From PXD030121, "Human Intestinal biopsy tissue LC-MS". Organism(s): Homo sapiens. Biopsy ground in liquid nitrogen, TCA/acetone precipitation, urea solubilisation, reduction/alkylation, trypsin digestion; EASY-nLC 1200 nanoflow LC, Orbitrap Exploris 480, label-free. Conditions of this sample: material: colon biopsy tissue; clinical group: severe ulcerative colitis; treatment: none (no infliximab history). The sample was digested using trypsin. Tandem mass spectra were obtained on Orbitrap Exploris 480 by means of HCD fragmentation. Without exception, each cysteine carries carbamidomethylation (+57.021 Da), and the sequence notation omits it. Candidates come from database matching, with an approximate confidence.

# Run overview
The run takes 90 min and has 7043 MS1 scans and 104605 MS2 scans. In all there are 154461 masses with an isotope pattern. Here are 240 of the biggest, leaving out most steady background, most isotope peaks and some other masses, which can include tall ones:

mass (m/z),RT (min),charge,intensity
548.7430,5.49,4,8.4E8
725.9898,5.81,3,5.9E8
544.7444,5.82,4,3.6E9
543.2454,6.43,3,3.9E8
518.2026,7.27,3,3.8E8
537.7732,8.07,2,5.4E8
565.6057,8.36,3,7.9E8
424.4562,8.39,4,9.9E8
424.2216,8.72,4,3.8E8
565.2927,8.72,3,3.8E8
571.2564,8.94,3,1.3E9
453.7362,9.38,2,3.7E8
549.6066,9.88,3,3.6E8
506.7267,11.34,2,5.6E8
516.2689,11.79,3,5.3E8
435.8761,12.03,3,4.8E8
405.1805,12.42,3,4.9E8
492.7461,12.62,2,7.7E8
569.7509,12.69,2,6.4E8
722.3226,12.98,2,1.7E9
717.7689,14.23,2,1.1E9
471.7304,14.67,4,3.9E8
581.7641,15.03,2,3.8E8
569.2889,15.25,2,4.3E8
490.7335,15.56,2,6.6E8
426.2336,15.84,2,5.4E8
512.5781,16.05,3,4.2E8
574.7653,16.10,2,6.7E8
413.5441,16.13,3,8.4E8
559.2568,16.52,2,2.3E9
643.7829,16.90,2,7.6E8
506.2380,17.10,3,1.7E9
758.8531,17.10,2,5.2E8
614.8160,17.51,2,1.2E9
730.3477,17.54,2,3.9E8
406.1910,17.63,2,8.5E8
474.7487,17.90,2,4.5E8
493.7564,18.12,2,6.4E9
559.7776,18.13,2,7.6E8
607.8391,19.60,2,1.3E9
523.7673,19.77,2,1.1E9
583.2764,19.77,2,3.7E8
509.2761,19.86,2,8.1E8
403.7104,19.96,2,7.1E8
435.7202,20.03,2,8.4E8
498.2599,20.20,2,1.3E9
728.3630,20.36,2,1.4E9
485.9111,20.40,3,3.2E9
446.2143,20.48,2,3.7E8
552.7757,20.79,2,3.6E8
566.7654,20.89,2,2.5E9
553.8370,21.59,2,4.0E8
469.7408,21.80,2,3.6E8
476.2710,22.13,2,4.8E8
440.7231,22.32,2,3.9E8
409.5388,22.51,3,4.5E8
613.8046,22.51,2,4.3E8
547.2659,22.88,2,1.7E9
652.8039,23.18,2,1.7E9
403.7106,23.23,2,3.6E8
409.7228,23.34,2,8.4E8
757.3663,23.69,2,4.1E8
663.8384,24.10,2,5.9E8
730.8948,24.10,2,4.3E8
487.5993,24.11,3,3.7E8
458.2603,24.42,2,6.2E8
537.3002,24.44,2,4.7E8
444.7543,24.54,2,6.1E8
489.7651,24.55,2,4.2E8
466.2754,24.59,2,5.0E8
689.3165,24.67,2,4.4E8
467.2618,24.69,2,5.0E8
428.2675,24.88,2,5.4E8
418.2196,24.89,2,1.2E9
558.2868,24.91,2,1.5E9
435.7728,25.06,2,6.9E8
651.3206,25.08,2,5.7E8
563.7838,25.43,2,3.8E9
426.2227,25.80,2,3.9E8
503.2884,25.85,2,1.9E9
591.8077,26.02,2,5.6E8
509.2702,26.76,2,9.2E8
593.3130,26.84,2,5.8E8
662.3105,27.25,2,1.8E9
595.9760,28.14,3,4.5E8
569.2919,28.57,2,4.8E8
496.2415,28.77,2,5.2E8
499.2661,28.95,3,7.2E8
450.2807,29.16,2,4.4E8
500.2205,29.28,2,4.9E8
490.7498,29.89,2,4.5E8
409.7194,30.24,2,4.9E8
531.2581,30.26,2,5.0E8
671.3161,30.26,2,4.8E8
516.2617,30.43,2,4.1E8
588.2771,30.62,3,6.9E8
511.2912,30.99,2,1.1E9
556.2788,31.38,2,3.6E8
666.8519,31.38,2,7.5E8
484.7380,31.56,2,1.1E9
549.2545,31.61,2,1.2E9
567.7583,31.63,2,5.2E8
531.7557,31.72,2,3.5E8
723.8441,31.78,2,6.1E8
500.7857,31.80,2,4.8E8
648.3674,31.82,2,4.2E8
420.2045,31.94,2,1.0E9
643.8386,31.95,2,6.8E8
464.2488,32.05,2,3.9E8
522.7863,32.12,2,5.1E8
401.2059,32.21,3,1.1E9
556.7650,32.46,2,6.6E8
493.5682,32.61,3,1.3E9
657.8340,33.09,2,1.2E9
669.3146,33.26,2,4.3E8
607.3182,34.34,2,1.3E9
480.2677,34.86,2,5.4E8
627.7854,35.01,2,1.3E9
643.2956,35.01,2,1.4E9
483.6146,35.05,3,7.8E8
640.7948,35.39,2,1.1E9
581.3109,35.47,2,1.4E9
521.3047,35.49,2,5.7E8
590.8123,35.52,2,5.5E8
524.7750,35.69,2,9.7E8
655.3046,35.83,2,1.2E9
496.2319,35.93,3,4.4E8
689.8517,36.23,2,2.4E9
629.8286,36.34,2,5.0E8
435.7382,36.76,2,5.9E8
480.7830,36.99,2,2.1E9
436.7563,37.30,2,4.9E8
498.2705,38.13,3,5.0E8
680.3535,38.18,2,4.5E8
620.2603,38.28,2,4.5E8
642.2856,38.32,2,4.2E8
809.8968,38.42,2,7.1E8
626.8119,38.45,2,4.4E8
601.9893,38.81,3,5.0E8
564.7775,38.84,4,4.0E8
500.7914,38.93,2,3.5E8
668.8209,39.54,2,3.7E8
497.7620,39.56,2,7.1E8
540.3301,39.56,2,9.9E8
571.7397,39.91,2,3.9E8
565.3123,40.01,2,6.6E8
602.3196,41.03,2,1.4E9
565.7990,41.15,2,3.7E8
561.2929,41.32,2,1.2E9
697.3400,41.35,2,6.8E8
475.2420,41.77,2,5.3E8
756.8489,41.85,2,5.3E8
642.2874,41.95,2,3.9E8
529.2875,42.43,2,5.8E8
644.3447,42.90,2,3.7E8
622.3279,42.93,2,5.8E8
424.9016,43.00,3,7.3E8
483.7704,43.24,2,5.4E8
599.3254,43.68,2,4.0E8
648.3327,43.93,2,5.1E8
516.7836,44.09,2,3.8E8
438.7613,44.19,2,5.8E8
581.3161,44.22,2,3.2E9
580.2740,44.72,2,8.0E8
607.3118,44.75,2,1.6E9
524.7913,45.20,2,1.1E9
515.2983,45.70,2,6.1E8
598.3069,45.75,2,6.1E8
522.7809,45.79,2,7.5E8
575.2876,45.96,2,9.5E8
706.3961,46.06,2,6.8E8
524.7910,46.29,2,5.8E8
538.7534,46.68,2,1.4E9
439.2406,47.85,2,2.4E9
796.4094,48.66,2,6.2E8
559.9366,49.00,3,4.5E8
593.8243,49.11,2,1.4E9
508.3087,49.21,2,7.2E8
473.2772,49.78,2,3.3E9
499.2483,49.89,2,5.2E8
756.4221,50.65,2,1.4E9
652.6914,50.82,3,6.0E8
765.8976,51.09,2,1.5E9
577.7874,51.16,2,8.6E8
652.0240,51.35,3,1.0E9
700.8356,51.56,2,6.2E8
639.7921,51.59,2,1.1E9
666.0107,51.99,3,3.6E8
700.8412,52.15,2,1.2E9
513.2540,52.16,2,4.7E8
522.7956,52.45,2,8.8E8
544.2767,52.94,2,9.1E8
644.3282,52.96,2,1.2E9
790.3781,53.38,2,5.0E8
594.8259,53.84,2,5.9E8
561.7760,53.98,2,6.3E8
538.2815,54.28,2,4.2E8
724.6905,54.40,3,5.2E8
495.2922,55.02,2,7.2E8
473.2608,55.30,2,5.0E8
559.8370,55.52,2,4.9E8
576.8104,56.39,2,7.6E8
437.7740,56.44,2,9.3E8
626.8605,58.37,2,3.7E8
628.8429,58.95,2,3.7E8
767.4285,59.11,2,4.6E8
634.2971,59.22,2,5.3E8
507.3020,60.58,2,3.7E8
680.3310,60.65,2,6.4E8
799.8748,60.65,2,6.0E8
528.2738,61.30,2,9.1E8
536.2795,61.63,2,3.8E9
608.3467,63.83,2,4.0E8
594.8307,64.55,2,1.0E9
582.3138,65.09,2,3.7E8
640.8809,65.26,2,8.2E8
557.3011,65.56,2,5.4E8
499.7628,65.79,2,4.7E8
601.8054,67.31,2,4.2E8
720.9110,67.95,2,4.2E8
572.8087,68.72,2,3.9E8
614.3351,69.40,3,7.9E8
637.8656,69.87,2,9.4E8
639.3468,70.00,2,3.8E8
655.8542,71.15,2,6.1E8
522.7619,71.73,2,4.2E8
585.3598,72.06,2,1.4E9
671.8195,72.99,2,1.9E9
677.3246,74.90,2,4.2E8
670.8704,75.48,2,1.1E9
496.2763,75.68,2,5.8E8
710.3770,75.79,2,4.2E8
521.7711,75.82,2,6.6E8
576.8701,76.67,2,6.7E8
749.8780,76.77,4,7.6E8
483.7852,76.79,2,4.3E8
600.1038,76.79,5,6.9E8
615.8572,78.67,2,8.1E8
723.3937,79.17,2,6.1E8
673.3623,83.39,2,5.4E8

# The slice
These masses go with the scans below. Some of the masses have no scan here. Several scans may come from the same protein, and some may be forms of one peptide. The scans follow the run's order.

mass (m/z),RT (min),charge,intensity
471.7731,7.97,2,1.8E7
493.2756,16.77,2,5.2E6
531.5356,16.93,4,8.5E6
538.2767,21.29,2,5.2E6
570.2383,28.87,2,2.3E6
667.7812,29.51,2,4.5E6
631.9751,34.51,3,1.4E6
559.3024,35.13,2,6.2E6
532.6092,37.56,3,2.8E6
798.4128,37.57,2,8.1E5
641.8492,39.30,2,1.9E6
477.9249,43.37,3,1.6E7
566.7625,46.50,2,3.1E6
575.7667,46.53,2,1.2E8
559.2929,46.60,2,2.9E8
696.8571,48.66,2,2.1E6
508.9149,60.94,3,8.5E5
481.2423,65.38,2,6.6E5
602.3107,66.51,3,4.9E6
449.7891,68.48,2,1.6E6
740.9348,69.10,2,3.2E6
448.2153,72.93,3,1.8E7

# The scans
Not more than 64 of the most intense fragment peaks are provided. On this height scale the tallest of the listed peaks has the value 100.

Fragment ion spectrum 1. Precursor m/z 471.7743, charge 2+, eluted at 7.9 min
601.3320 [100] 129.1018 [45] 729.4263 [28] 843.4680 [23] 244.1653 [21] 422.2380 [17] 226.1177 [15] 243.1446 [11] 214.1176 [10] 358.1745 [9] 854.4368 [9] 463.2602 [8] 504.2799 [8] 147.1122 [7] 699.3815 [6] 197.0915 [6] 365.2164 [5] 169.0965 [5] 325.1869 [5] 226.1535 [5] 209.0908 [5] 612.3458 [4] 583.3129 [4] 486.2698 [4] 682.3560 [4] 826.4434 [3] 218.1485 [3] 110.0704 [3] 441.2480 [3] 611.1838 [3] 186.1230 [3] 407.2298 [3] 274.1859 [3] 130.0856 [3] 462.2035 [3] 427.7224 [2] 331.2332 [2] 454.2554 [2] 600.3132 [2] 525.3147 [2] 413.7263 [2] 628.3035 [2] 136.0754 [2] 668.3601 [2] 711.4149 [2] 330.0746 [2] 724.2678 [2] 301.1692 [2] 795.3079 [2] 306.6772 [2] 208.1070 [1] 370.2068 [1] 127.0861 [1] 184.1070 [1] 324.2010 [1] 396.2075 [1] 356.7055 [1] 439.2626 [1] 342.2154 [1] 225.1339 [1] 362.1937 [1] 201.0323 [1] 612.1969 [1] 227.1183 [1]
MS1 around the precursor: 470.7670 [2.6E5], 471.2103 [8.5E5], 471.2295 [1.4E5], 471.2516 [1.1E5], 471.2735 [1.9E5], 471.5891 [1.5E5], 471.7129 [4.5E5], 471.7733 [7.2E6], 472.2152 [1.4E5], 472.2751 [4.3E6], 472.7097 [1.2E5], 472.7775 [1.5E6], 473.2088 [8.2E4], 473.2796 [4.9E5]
Fragment matches: {"129.1018": "y1-H2O", "130.0856": "y1-NH3", "136.0754": "Imm-Y", "147.1122": "y1", "186.1230": "a2", "197.0915": "b2-NH3", "214.1176": "b2", "226.1535": "y2-H2O", "243.1446": "internal NK", "244.1653": "y2", "301.1692": "y5++", "324.2010": "b3-H2O", "325.1869": "b3-NH3", "342.2154": "b3", "356.7055": "y6-NH3++", "358.1745": "internal PPY", "365.2164": "y6++", "407.2298": "y3", "413.7263": "y7-NH3++", "422.2380": "y7++", "439.2626": "b4", "463.2602": "prec-NH3++", "486.2698": "y4-H2O", "504.2799": "y4", "601.3320": "y5", "682.3560": "b6-NH3", "699.3815": "b6", "729.4263": "y6", "826.4434": "y7-NH3", "843.4680": "y7"}
First choice: VNKPPYPK
Est. probability: 99%
Source protein: Plastin-2 (LCP1, P13796) (or a close relative)

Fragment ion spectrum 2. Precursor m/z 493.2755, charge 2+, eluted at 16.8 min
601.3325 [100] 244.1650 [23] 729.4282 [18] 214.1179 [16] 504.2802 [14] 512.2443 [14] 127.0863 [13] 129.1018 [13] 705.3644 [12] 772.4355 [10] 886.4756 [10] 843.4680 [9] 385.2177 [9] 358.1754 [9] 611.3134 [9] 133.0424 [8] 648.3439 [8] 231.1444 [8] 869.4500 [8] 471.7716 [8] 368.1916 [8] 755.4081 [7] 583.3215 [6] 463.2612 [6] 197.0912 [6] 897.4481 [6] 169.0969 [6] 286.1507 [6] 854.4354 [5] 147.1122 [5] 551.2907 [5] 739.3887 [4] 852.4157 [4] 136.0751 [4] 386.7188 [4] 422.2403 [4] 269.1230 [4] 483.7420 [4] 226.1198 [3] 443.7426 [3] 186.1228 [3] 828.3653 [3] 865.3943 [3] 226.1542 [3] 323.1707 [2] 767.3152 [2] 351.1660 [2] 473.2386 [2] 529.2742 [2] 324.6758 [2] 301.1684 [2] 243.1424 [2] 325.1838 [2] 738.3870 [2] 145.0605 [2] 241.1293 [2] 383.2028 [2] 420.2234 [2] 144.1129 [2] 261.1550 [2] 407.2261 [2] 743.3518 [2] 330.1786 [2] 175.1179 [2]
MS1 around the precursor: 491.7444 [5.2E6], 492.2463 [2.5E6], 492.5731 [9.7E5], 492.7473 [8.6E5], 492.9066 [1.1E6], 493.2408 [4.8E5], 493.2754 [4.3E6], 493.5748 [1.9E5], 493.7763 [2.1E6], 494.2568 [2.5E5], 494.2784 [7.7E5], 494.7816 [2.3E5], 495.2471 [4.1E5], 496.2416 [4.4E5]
Relative to scan 1, this peptide measures about 43.00 Da heavier. The peaks in common include that scan's b2, y1, y2, y3, y4, y5 and y5++. Moved by the same mass, divided by the ion's charge: that scan's b3 to 385.2177, y6 to 772.4355, y6++ to 386.7188, y7 to 886.4756, y7++ to 443.7426.
Fragment matches: {"129.1018": "y1-H2O", "136.0751": "Imm-Y", "147.1122": "y1", "186.1228": "a2", "197.0912": "b2-NH3", "214.1179": "b2", "226.1542": "y2-H2O", "244.1650": "y2", "286.1507": "internal NK(carb)", "301.1684": "y5++", "358.1754": "internal PPY", "368.1916": "b3-NH3", "383.2028": "internal NK(carb)P", "385.2177": "b3", "386.7188": "y6++", "407.2261": "y3", "420.2234": "b7++", "443.7426": "y7++", "504.2802": "y4", "529.2742": "internal K(carb)PPY", "601.3325": "y5", "755.4081": "y6-NH3", "772.4355": "y6", "869.4500": "y7-NH3", "886.4756": "y7"}
First choice: VNK(carb)PPYPK
Est. probability: 90%
Source protein: Plastin-2 (LCP1, P13796) (or a close relative)

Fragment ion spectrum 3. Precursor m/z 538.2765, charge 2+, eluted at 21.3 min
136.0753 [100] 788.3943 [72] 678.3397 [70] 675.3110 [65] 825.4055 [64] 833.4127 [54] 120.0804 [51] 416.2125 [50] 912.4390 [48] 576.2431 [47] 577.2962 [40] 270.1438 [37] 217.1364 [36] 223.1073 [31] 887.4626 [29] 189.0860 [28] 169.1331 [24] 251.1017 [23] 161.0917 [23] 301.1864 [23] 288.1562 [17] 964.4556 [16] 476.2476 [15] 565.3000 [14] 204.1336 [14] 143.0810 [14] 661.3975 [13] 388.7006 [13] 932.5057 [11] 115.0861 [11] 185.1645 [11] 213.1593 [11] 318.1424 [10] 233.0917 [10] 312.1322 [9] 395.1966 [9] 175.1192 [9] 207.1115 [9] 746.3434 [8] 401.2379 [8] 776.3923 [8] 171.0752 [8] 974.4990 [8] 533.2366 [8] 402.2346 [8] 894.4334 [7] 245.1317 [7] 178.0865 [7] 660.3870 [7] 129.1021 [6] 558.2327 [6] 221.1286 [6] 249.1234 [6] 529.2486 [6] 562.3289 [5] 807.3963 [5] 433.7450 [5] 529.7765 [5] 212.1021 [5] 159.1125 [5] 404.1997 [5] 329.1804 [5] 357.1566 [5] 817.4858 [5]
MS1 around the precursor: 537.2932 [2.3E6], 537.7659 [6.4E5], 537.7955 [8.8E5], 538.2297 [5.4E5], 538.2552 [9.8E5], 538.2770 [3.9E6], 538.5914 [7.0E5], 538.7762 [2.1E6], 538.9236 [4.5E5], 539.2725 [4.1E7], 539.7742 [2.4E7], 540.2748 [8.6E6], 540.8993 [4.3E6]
Fragment matches: {"129.1021": "y1-H2O", "161.0917": "a2", "171.0752": "b2-H2O", "189.0860": "b2", "204.1336": "y2", "270.1438": "b3-H2O", "288.1562": "b3", "357.1566": "internal VCP", "401.2379": "b4", "416.2125": "y4", "558.2327": "y5-H2O", "576.2431": "y5", "675.3110": "y6", "788.3943": "y7", "887.4626": "y8", "974.4990": "y9"}
First choice: TSVLVCPDGK
Est. probability: 99%
Source protein: Isocitrate dehydrogenase [NADP], mitochondrial (IDH2, P48735) (or a close relative)

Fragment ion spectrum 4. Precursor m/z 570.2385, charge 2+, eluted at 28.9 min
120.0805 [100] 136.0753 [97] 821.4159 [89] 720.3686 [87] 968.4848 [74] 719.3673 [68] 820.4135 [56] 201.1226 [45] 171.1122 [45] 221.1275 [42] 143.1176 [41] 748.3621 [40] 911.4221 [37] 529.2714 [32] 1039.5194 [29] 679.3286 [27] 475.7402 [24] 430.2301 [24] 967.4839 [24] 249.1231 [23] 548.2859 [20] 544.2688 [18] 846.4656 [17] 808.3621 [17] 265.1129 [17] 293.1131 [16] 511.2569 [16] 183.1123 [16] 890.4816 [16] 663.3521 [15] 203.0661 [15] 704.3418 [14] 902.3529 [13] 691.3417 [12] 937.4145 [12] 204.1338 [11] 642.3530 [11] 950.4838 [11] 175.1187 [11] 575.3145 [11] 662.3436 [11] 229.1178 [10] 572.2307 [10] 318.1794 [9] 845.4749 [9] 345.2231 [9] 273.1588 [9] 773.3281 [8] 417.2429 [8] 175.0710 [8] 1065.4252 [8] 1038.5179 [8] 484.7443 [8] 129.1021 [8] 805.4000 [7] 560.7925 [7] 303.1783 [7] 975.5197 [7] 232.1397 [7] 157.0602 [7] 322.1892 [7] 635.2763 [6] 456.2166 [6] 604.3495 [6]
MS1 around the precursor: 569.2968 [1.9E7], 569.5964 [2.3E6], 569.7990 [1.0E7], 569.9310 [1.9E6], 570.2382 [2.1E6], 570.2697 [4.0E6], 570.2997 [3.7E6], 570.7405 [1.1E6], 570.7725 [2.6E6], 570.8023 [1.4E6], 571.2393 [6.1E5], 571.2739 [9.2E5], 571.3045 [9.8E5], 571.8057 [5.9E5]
Fragment matches: {"175.0710": "a2", "175.1187": "y1", "203.0661": "b2", "417.2429": "y3", "548.2859": "y4", "679.3286": "y5", "808.3621": "y6", "937.4145": "y7"}
First choice: SDEEMMELR
Est. probability: 90%
Source protein: Plastin-2 (LCP1, P13796)

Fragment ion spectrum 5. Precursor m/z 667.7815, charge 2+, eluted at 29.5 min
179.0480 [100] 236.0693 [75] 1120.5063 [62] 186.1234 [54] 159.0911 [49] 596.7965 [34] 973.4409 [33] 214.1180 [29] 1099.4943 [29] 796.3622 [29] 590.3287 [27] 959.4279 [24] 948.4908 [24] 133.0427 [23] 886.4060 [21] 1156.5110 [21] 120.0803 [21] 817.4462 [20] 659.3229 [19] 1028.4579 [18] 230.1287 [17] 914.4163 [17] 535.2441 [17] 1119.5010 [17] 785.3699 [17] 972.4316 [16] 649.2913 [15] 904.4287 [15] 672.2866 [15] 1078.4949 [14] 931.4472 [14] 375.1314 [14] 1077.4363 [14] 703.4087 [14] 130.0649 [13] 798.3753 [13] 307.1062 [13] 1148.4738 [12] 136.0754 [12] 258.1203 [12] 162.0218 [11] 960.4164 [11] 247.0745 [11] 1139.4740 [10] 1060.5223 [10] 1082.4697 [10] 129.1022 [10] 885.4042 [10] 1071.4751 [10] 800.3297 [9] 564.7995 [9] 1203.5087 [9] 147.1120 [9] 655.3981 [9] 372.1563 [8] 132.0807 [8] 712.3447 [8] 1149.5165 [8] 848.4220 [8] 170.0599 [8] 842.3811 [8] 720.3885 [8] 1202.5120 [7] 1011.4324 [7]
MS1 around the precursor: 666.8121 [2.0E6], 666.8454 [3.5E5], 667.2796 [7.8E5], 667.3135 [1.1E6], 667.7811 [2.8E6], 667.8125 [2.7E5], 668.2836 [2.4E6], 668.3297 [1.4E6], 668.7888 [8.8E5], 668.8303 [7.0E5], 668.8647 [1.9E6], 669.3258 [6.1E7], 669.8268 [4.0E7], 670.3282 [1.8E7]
Fragment matches: {"133.0427": "Imm-C(cam)", "136.0754": "Imm-Y", "159.0911": "Imm-W", "179.0480": "y1", "230.1287": "a2", "236.0693": "y2", "258.1203": "b2", "307.1062": "y3", "672.2866": "b5", "785.3699": "b6", "800.3297": "y7", "914.4163": "b7", "1011.4324": "b8-NH3", "1028.4579": "b8", "1077.4363": "y9", "1082.4697": "b9-NH3", "1099.4943": "b9", "1139.4740": "b10-NH3", "1148.4738": "y10", "1156.5110": "b10"}
First choice: WANYHLENAGC
Est. probability: 99%
Source protein: Plastin-2 (LCP1, P13796)

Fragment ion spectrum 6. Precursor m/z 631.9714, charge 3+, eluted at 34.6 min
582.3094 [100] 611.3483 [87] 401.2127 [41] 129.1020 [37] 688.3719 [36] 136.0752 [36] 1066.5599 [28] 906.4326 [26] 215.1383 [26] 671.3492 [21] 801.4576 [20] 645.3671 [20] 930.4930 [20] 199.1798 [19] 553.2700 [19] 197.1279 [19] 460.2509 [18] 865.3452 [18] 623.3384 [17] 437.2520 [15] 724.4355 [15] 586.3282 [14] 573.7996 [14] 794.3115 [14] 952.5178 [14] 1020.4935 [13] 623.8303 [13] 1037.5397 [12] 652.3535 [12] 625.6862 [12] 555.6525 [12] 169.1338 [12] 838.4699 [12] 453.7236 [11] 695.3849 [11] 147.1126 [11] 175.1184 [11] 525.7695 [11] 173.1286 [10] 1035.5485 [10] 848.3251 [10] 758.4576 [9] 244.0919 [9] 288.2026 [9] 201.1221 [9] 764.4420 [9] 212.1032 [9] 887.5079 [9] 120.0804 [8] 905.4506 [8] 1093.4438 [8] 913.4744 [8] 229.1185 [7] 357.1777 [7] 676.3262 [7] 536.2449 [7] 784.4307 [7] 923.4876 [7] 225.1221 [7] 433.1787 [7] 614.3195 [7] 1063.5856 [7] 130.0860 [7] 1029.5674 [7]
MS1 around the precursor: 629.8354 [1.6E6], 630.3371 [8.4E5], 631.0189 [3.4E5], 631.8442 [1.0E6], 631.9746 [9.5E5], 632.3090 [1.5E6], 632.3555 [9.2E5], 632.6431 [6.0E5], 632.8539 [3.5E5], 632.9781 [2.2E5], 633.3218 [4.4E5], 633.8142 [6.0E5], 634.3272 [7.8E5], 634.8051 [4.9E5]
Fragment matches: {"129.1020": "y1-H2O", "130.0860": "y1-NH3", "136.0752": "Imm-Y", "147.1126": "y1", "201.1221": "y2-NH3", "215.1383": "a2", "225.1221": "b2-H2O", "357.1777": "b3", "460.2509": "y4", "614.3195": "y5-NH3", "623.8303": "y11-NH3++", "671.3492": "y6-NH3", "688.3719": "y6", "784.4307": "y7-NH3", "794.3115": "b6", "801.4576": "y7", "848.3251": "b7-NH3", "865.3452": "b7", "913.4744": "y8-NH3", "930.4930": "y8", "1029.5674": "y9"}
First choice: LENCNYAVELGK(carb)NQAK
Est. probability: 90%
Source protein: Plastin-2 (LCP1, P13796)

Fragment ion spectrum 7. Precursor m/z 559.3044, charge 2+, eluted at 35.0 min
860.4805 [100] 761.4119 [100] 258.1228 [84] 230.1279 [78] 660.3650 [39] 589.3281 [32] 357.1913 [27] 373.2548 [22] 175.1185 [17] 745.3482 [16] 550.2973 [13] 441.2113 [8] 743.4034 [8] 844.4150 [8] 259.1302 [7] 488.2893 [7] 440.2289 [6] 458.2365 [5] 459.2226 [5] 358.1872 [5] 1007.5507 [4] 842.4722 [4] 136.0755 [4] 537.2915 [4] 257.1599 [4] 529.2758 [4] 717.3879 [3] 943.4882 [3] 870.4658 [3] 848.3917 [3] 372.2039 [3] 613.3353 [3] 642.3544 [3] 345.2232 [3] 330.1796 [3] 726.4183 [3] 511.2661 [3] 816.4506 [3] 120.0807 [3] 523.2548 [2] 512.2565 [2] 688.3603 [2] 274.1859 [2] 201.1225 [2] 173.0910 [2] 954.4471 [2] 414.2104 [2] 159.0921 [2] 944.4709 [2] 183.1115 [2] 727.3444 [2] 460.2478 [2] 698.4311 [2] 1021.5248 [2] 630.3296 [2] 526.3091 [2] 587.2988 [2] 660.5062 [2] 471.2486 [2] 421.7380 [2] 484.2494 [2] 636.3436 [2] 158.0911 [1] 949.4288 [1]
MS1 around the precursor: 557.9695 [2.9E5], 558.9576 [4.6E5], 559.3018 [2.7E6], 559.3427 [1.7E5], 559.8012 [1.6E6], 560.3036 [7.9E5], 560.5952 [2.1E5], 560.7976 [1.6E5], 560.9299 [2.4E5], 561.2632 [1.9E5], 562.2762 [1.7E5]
Fragment matches: no ion series assigned
First choice: none found

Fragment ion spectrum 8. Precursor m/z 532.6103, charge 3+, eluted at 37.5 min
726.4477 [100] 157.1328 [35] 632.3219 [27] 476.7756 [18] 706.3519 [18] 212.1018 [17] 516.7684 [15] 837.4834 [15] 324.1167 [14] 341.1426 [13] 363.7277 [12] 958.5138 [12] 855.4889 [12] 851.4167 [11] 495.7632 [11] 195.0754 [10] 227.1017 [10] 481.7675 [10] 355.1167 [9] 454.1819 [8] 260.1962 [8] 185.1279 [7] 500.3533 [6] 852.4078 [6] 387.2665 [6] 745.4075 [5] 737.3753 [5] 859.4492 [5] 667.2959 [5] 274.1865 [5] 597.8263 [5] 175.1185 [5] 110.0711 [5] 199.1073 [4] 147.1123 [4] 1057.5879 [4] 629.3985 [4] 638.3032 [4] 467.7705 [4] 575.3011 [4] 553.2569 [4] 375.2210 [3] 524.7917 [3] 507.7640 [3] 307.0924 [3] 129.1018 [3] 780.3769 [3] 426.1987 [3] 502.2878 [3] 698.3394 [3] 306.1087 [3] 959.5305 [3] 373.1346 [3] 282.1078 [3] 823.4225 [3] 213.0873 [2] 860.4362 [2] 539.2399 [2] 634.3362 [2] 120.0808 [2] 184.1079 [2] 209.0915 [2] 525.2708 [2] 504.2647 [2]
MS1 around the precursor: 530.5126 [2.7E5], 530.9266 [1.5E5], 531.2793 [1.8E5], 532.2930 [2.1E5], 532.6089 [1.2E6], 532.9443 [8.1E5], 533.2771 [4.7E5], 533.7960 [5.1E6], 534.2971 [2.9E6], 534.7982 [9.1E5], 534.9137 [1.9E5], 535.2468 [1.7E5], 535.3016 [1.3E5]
Fragment matches: {"110.0711": "Imm-H", "129.1018": "y1-H2O", "147.1123": "y1", "157.1328": "a2", "185.1279": "b2", "260.1962": "y2", "355.1167": "internal GCH", "373.1346": "internal GAED", "375.2210": "y3", "454.1819": "internal GCHV", "504.2647": "y4", "539.2399": "b5", "575.3011": "y5", "597.8263": "y11++", "632.3219": "y6", "638.3032": "b6", "706.3519": "y13++", "737.3753": "b7", "745.4075": "y7", "823.4225": "a8", "851.4167": "b8", "859.4492": "y8", "958.5138": "y9", "1057.5879": "y10"}
First choice: AIGCHVVNIGAEDLK
Est. probability: 99%
Source protein: Plastin-2 (LCP1, P13796)

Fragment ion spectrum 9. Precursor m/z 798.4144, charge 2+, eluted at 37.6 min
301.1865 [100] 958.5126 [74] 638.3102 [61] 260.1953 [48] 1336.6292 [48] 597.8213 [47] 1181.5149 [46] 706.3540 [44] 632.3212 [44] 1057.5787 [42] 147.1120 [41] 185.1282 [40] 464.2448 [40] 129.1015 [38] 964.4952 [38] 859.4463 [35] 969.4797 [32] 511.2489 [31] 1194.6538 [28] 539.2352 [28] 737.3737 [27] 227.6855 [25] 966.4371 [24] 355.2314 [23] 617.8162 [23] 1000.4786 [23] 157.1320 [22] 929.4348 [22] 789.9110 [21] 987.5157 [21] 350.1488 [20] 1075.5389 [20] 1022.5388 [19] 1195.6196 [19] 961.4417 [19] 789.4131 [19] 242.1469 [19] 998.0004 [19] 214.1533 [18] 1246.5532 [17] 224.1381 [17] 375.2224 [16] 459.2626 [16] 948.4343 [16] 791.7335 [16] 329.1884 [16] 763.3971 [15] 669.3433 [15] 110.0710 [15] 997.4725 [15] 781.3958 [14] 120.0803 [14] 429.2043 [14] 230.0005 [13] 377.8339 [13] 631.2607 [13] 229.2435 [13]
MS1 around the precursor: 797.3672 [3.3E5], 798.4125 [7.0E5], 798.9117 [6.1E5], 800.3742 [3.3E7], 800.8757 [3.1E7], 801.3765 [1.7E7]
Same neutral mass as scan 8, at another charge and at about the same time. Recurring here: scan 8's y2, y3, y6, y8, y9, y10, y11++ and y13++.
Fragment matches: {"110.0710": "Imm-H", "129.1015": "y1-H2O", "147.1120": "y1", "157.1320": "a2", "185.1282": "b2", "214.1533": "a3", "224.1381": "b3-H2O", "242.1469": "b3", "260.1953": "y2", "375.2224": "y3", "539.2352": "b5", "597.8213": "y11++", "632.3212": "y6", "638.3102": "b6", "706.3540": "y13++", "737.3737": "b7", "789.4131": "prec-H2O++", "789.9110": "prec-H2O++ isotope", "859.4463": "y8", "958.5126": "y9", "964.4952": "b9", "1057.5787": "y10", "1075.5389": "b11-NH3", "1194.6538": "y11", "1336.6292": "b13"}
First choice: AIGCHVVNIGAEDLK
Est. probability: 99%
Source protein: Plastin-2 (LCP1, P13796)

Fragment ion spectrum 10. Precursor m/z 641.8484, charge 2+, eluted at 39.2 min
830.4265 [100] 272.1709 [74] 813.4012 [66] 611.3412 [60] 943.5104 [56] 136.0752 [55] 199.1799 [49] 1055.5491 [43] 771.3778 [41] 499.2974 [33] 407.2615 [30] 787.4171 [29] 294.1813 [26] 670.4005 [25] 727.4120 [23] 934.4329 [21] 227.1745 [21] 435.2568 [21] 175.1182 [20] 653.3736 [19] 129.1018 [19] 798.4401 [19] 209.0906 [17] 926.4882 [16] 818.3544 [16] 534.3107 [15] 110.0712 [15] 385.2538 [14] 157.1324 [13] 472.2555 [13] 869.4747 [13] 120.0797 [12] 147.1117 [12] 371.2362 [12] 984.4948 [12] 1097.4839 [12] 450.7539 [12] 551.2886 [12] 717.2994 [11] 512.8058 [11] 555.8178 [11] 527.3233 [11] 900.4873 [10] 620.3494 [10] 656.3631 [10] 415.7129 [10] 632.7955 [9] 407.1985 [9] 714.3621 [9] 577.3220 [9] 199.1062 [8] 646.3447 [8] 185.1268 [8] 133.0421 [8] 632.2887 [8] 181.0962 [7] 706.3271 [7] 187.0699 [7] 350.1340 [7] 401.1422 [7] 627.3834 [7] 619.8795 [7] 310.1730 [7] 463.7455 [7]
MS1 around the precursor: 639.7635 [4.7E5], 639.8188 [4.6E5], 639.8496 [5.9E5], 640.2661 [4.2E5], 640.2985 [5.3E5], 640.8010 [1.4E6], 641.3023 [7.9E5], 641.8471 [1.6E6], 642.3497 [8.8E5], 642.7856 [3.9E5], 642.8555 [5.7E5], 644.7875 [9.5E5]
Fragment matches: {"133.0421": "Imm-C(cam)", "175.1182": "y1", "199.1062": "a2", "199.1799": "internal II-CO", "209.0906": "b2-H2O", "227.1745": "internal II", "272.1709": "y2", "385.2538": "y3", "415.7129": "y6++", "435.2568": "b4-H2O", "463.7455": "y7-NH3++", "472.2555": "y7++", "499.2974": "y4", "577.3220": "y9++", "653.3736": "y5-NH3", "670.4005": "y5", "813.4012": "y6-NH3", "830.4265": "y6", "926.4882": "y7-NH3", "943.5104": "y7"}
First choice: EPIICK(carb)NIPR
Est. probability: 90%
Source protein: Isocitrate dehydrogenase [NADP], mitochondrial (IDH2, P48735)

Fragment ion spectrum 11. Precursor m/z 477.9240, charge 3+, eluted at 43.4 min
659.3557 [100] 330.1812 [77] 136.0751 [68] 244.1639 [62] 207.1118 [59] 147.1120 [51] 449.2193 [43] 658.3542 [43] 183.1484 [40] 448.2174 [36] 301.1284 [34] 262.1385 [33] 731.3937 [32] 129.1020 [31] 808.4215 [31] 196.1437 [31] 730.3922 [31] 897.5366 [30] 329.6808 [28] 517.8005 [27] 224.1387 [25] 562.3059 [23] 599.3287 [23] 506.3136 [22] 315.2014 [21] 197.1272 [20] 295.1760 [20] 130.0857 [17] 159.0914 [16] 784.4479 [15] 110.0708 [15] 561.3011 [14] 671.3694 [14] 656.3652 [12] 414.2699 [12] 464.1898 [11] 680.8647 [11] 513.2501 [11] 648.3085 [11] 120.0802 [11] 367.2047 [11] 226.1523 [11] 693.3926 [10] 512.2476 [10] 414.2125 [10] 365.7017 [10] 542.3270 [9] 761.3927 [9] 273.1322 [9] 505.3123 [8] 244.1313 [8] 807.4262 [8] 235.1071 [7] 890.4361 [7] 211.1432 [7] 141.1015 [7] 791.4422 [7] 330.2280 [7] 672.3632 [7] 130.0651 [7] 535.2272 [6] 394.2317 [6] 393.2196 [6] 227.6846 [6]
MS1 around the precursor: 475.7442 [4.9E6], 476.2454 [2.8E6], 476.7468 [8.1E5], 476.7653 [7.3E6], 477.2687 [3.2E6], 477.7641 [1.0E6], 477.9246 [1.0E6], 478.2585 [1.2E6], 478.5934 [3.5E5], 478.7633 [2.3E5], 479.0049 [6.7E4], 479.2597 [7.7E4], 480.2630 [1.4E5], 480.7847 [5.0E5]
Fragment matches: {"110.0708": "Imm-H", "129.1020": "y1-H2O", "130.0857": "y1-NH3", "136.0751": "Imm-Y", "147.1120": "y1", "207.1118": "a2", "226.1523": "y2-H2O", "235.1071": "b2", "244.1639": "y2", "315.2014": "y3", "414.2125": "internal YHL", "414.2699": "y4", "464.1898": "internal YYH", "517.8005": "y9++", "535.2272": "b4", "542.3270": "y5", "599.3287": "y10++", "648.3085": "b5", "671.3694": "y6", "680.8647": "y11++", "761.3927": "b6", "784.4479": "y7", "890.4361": "b7", "897.5366": "y8"}
First choice: AYYHLLEQVAPK
Est. probability: 99%
Source protein: Plastin-2 (LCP1, P13796)

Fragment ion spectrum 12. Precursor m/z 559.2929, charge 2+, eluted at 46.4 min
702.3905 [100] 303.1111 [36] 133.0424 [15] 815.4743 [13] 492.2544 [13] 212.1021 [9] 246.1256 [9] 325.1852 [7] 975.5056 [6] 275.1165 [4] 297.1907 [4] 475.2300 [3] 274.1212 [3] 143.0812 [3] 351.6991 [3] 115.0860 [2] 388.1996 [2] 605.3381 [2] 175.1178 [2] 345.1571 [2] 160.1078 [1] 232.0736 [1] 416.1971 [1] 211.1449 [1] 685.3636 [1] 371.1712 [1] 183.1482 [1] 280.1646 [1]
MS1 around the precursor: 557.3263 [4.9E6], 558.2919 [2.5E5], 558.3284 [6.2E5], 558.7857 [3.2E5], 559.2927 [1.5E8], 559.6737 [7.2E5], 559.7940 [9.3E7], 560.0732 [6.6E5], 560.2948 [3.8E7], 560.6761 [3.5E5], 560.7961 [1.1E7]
Fragment matches: {"115.0860": "a2", "133.0424": "Imm-C(cam)", "143.0812": "b2", "175.1178": "y1", "183.1482": "internal LP-CO", "211.1449": "internal LP", "232.0736": "internal AC", "246.1256": "internal CL-CO", "274.1212": "internal CL", "275.1165": "a3", "303.1111": "b3", "345.1571": "internal ACL", "351.6991": "y6++", "371.1712": "internal CLP", "388.1996": "a4", "416.1971": "b4", "475.2300": "y4-NH3", "492.2544": "y4", "605.3381": "y5", "685.3636": "y6-NH3", "702.3905": "y6", "815.4743": "y7", "975.5056": "y8"}
First choice: AACLPLPGYR
Est. probability: 99%
Source protein: Plastin-2 (LCP1, P13796)

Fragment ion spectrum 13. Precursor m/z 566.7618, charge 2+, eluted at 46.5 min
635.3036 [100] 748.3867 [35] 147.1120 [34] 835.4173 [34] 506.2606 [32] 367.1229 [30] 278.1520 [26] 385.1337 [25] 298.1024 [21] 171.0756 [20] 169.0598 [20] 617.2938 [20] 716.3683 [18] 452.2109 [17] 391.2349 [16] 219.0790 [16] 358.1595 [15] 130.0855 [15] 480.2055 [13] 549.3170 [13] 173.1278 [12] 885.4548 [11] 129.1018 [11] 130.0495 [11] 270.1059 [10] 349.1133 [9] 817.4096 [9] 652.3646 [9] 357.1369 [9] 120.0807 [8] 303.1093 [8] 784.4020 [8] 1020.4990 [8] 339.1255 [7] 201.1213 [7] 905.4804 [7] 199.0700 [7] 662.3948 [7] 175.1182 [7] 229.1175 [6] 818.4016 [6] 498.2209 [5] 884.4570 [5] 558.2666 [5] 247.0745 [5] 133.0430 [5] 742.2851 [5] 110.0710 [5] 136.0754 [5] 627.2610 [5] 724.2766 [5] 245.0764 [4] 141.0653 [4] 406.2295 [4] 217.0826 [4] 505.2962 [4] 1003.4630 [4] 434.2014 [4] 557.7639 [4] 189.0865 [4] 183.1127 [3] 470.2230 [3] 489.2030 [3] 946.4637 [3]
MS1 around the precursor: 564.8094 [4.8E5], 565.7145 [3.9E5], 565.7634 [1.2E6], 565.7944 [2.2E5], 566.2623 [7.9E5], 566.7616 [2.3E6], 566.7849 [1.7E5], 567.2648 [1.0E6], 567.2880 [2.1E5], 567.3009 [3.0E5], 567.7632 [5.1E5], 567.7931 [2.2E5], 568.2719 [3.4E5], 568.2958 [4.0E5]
Fragment matches: {"129.1018": "y1-H2O", "130.0855": "y1-NH3", "147.1120": "y1", "169.0598": "b2-H2O", "171.0756": "internal E(-h2o)S-CO", "173.1278": "internal SL-CO", "183.1127": "internal SL-H2O", "199.0700": "internal E(-h2o)S", "201.1213": "internal SL", "217.0826": "internal ED-CO", "229.1175": "internal DL", "245.0764": "internal ED", "270.1059": "a3", "278.1520": "y2", "298.1024": "b3", "357.1369": "a4", "358.1595": "internal LED", "367.1229": "b4-H2O", "385.1337": "b4", "391.2349": "y3", "470.2230": "a5", "480.2055": "b5-H2O", "498.2209": "b5", "506.2606": "y4", "617.2938": "y5-H2O", "627.2610": "b6", "635.3036": "y5", "724.2766": "b7-H2O", "742.2851": "b7", "748.3867": "y6", "817.4096": "y7-H2O", "835.4173": "y7", "1003.4630": "y9"}
First choice: EGE(-h2o)SLEDLMK
Est. probability: 60%
Alternatives: EGES(-h2o)LEDLMK (prob. 15%); E(-h2o)GESLEDLMK (prob. 15%)
The fragments leave the site open.
Source protein: Plastin-2 (LCP1, P13796)

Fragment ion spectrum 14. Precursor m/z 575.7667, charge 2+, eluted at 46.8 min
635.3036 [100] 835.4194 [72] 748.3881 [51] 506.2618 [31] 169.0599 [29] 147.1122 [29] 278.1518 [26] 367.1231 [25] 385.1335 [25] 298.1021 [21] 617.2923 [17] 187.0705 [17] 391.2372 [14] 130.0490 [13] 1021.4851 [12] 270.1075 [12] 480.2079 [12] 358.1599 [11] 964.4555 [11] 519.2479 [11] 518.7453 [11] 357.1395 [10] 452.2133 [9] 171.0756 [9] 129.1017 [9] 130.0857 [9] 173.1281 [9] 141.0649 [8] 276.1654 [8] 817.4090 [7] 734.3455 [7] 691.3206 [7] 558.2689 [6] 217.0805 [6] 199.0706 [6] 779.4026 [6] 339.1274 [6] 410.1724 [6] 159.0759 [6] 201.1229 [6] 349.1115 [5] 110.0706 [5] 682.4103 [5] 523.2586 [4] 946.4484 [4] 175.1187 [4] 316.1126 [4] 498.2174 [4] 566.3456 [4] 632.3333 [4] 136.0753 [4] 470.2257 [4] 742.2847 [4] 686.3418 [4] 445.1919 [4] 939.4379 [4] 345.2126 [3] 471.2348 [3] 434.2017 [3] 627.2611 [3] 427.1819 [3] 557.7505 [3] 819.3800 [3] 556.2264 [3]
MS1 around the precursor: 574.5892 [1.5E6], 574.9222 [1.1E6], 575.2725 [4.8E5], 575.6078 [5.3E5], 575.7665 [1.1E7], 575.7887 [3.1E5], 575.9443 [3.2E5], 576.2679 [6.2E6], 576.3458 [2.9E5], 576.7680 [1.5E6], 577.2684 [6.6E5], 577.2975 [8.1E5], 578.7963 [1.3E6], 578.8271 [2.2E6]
Fragment matches: {"129.1017": "y1-H2O", "130.0857": "y1-NH3", "147.1122": "y1", "159.0759": "a2", "169.0599": "b2-H2O", "173.1281": "internal SL-CO", "187.0705": "b2", "199.0706": "internal ES-H2O", "201.1229": "internal SL", "217.0805": "internal ES", "278.1518": "y2", "298.1021": "b3-H2O", "316.1126": "b3", "358.1599": "internal LED", "385.1335": "b4-H2O", "391.2372": "y3", "445.1919": "internal SLED", "498.2174": "b5-H2O", "506.2618": "y4", "617.2923": "y5-H2O", "627.2611": "b6-H2O", "635.3036": "y5", "742.2847": "b7-H2O", "748.3881": "y6", "817.4090": "y7-H2O", "835.4194": "y7", "946.4484": "y8-H2O", "964.4555": "y8", "1021.4851": "y9"}
First choice: EGESLEDLMK
Est. probability: 99%
Source protein: Plastin-2 (LCP1, P13796)
Probable second peptide in the scan: IPCFLAGDTR, charge 2, m/z 575.29; its peaks: y1 175.1187, y2 276.1654, y5 519.2479, y6 632.3333, y7 779.4026, y8 939.4379

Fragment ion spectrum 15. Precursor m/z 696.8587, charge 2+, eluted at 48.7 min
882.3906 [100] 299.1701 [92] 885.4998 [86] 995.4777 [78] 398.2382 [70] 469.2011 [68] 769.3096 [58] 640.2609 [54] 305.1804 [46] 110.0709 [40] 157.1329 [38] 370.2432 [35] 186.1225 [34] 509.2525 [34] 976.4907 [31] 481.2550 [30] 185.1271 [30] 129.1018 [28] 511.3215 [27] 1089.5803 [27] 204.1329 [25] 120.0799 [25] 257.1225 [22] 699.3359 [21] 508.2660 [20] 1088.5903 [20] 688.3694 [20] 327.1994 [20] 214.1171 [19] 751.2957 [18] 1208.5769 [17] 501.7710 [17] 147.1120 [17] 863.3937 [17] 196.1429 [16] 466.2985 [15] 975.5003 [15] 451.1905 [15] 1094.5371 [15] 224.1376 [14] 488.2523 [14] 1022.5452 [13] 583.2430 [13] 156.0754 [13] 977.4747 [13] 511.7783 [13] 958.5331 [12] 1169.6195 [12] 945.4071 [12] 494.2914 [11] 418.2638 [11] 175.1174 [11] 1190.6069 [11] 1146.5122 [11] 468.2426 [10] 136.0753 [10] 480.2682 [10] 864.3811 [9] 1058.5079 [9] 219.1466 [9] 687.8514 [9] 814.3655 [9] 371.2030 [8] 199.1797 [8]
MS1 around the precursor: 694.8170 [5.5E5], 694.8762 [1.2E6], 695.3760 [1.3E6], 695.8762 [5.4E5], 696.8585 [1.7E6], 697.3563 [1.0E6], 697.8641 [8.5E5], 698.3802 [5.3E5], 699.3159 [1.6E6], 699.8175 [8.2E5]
Fragment matches: {"110.0709": "Imm-H", "156.0754": "y1", "157.1329": "a2", "185.1271": "b2", "186.1225": "internal NV-CO", "214.1171": "internal NV", "257.1225": "y2", "299.1701": "b3", "327.1994": "internal INV", "370.2432": "a4", "398.2382": "b4", "451.1905": "y4-H2O", "469.2011": "y4", "494.2914": "b5-NH3", "511.3215": "b5", "583.2430": "y5", "640.2609": "y6", "687.8514": "prec-H2O++", "751.2957": "y7-H2O", "769.3096": "y7", "864.3811": "y8-H2O", "882.3906": "y8", "977.4747": "y9-H2O", "995.4777": "y9", "1094.5371": "y10", "1208.5769": "y11"}
First choice: AINVLLEGNPDTH
Est. probability: 99%
Source protein: Ubiquitin-associated protein 2-like (UBAP2L, Q14157)

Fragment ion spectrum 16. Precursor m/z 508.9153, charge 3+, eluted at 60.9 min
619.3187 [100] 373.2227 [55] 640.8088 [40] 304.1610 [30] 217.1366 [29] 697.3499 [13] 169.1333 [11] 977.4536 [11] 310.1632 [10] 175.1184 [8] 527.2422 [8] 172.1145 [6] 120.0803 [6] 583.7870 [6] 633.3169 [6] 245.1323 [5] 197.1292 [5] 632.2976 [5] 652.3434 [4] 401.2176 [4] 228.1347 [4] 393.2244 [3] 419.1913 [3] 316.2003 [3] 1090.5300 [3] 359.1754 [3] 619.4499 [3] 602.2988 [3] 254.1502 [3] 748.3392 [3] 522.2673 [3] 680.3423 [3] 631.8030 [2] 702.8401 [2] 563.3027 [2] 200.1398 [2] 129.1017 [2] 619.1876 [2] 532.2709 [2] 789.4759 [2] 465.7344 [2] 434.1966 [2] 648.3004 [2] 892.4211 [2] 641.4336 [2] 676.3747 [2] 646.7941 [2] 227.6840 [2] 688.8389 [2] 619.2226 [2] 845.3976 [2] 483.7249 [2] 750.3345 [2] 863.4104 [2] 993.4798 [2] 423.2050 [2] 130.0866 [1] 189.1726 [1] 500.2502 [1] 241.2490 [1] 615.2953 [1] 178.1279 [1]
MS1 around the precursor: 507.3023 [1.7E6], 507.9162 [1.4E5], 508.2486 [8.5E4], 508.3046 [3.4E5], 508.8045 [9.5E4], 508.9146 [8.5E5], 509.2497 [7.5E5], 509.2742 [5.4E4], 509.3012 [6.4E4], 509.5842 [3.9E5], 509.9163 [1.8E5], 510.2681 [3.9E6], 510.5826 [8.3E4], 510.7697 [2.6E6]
Fragment matches: no ion series assigned
First choice: none found

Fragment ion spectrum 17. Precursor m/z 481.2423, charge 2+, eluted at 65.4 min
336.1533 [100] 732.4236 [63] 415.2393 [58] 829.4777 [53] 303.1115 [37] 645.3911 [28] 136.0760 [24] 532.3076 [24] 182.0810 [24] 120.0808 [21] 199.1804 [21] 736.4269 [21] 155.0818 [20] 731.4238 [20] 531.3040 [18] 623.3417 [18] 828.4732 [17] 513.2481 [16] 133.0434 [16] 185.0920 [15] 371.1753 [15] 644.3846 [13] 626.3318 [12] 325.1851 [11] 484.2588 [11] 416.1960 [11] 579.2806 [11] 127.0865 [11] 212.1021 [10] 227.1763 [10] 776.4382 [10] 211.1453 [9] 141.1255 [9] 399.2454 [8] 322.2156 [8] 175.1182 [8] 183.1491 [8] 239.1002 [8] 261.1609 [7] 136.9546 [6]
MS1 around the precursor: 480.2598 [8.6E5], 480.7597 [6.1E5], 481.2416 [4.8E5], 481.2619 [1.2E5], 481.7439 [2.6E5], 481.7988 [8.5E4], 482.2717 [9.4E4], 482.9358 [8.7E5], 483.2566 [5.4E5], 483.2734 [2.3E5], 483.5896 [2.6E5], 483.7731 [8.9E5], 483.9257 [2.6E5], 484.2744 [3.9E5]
Compared with scan 12, this peptide measures about 156.10 Da lighter. The peaks in common include that scan's b3 and b4. Shifted by that mass: that scan's y4 to 336.1533 (y3 here).
Fragment matches: {"133.0434": "Imm-C(cam)", "136.0760": "Imm-Y", "182.0810": "y1", "239.1002": "y2", "303.1115": "b3", "336.1533": "y3", "371.1753": "internal CLP", "416.1960": "b4", "484.2588": "internal CLPL", "513.2481": "b5", "626.3318": "b6"}
First choice: AACLPLPGY
Est. probability: 99%
Source protein: Plastin-2 (LCP1, P13796)

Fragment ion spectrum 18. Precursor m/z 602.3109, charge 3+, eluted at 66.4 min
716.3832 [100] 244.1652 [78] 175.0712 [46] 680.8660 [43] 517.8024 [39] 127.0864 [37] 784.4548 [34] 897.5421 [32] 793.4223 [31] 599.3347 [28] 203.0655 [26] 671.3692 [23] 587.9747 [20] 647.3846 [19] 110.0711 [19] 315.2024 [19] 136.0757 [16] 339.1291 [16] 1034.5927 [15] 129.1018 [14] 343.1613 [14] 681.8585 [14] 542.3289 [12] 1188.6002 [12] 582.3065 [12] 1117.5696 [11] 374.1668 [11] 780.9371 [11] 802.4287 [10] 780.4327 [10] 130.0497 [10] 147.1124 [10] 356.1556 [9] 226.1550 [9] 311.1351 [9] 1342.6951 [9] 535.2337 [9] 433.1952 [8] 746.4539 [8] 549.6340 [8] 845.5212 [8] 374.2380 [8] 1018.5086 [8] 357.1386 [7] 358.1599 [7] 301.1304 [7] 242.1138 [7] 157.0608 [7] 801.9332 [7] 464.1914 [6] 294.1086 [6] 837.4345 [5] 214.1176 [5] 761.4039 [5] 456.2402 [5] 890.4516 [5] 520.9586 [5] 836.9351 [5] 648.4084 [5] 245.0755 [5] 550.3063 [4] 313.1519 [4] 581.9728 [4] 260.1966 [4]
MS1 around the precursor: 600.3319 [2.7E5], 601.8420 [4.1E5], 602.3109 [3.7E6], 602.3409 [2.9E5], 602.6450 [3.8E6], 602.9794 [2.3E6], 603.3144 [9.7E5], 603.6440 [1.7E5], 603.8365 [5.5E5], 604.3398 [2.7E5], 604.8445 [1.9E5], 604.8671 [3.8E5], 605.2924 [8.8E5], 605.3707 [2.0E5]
Against scan 11, the neutral mass is about 373.16 Da heavier. Recurring here: scan 11's y3, y5, y6, y7, y8, y9++, y10++ and y11++.
Fragment matches: {"110.0711": "Imm-H", "129.1018": "y1-H2O", "136.0757": "Imm-Y", "147.1124": "y1", "175.0712": "a2", "203.0655": "b2", "226.1550": "y2-H2O", "244.1652": "y2", "301.1304": "internal YH", "315.2024": "y3", "356.1556": "b3-H2O", "357.1386": "b3-NH3", "374.1668": "b3", "464.1914": "internal YYH", "517.8024": "y9++", "542.3289": "y5", "599.3347": "y10++", "671.3692": "y6", "680.8660": "y11++", "716.3832": "y12++", "784.4548": "y7", "793.4223": "y13-NH3++", "801.9332": "y13++", "802.4287": "y13++ isotope", "836.9351": "y14-NH3++", "837.4345": "y14-NH3++ isotope", "897.5421": "y8", "1034.5927": "y9"}
First choice: DSK(carb)AYYHLLEQVAPK
Est. probability: 90%
Source protein: Plastin-2 (LCP1, P13796)

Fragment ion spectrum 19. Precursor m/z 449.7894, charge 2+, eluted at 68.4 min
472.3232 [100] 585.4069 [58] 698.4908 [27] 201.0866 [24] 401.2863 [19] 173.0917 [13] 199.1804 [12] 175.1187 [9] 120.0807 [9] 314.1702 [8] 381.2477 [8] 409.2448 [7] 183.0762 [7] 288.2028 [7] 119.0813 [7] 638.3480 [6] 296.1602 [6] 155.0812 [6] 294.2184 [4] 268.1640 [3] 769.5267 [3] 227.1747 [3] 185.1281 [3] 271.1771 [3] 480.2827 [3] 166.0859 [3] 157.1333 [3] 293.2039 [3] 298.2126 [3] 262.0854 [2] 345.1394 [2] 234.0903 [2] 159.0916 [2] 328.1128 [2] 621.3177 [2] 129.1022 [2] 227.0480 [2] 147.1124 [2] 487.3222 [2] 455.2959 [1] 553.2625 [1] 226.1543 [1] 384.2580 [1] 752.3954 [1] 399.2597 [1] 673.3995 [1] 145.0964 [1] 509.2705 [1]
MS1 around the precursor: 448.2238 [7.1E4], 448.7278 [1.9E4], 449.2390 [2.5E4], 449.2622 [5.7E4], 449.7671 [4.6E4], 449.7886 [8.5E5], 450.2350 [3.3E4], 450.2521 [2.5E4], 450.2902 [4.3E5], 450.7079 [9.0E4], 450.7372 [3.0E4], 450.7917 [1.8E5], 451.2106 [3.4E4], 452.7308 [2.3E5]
Fragment matches: {"157.1333": "internal AL-CO", "173.0917": "a2", "175.1187": "y1", "183.0762": "b2-H2O", "185.1281": "internal AL", "199.1804": "internal LI-CO", "201.0866": "b2", "227.1747": "internal LI", "271.1771": "y2-NH3", "288.2028": "y2", "293.2039": "y5++", "296.1602": "b3-H2O", "298.2126": "internal ALI", "314.1702": "b3", "384.2580": "y3-NH3", "401.2863": "y3", "409.2448": "b4-H2O", "455.2959": "y4-NH3", "472.3232": "y4", "480.2827": "b5-H2O", "585.4069": "y5", "698.4908": "y6", "769.5267": "y7"}
First choice: EALIALLR
Est. probability: 99%
Source protein: Plastin-2 (LCP1, P13796)

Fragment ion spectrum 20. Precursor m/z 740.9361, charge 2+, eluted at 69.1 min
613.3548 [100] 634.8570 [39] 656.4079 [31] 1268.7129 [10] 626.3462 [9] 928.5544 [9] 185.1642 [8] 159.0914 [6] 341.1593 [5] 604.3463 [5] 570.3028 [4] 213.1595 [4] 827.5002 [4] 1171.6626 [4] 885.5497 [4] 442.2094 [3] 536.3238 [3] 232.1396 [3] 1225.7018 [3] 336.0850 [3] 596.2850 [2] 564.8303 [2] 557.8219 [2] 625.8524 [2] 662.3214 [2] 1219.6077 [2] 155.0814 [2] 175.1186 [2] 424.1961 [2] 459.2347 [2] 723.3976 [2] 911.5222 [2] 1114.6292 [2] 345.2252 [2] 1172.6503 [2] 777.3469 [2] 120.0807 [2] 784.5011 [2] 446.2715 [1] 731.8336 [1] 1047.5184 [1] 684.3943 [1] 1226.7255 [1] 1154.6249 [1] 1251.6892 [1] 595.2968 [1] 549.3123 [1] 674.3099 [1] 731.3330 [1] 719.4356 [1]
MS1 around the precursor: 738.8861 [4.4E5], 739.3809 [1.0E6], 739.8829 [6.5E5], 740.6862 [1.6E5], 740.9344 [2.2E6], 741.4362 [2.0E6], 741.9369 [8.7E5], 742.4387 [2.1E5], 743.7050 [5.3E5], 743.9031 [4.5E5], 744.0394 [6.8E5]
Fragment matches: {"155.0814": "internal PG", "159.0914": "Imm-W", "175.1186": "y1", "185.1642": "a2", "213.1595": "b2", "232.1396": "y2", "341.1593": "internal PGW", "345.2252": "y3", "442.2094": "internal PGWT", "446.2715": "y4", "459.2347": "internal WTK(carb)", "549.3123": "y9-NH3++", "557.8219": "y9++", "625.8524": "y11-H2O++", "626.3462": "y11-NH3++", "634.8570": "y11++", "656.4079": "y6", "684.3943": "y12++", "827.5002": "y7", "911.5222": "y8-NH3", "928.5544": "y8", "1114.6292": "y9", "1154.6249": "y10-NH3", "1171.6626": "y10", "1251.6892": "y11-NH3", "1268.7129": "y11"}
First choice: LVPGWTK(carb)PITIGR
Est. probability: 65%
Alternatives: something unlisted (prob. 35%)
Source protein: Isocitrate dehydrogenase [NADP], mitochondrial (IDH2, P48735), if the peptide is right

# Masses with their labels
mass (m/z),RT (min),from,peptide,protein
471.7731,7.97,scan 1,VNKPPYPK,LCP1 (or a close relative)
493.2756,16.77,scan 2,VNK(carb)PPYPK,LCP1 (or a close relative)
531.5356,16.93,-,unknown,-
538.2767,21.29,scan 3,TSVLVCPDGK,IDH2 (or a close relative)
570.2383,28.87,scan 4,SDEEMMELR,LCP1
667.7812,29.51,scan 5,WANYHLENAGC,LCP1
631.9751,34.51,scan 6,LENCNYAVELGK(carb)NQAK,LCP1
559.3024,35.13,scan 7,unknown,-
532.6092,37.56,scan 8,AIGCHVVNIGAEDLK,LCP1
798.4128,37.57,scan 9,AIGCHVVNIGAEDLK,LCP1
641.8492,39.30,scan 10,EPIICK(carb)NIPR,IDH2
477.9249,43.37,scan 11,AYYHLLEQVAPK,LCP1
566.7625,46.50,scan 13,EGE(-h2o)SLEDLMK (site uncertain),LCP1
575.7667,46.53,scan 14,EGESLEDLMK,LCP1
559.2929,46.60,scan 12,AACLPLPGYR,LCP1
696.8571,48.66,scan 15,AINVLLEGNPDTH,UBAP2L
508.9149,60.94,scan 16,unknown,-
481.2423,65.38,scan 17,AACLPLPGY,LCP1
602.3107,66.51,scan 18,DSK(carb)AYYHLLEQVAPK,LCP1
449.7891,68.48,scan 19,EALIALLR,LCP1
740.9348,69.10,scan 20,LVPGWTK(carb)PITIGR (uncertain),"IDH2, if the peptide is right"
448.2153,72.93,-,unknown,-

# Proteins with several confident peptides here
- Scans 1, 2, 4, 5, 6, 8, 9, 11, 12, 13, 14, 17, 18 and 19: 11 peptides of Plastin-2 (LCP1, P13796). These scans cover residues 7-15, 40-49, 203-217, 246-263, 273-283, 295-309, 442-449 and 457-472 of its 627 residues. 1 of the peptides could also come from a close relative.
- Scans 3 and 10: 2 peptides of Isocitrate dehydrogenase [NADP], mitochondrial (IDH2, P48735). These scans cover residues 150-159 and 331-340 of its 452 residues. 1 of the peptides could also come from a close relative. Scan 20 may belong here too.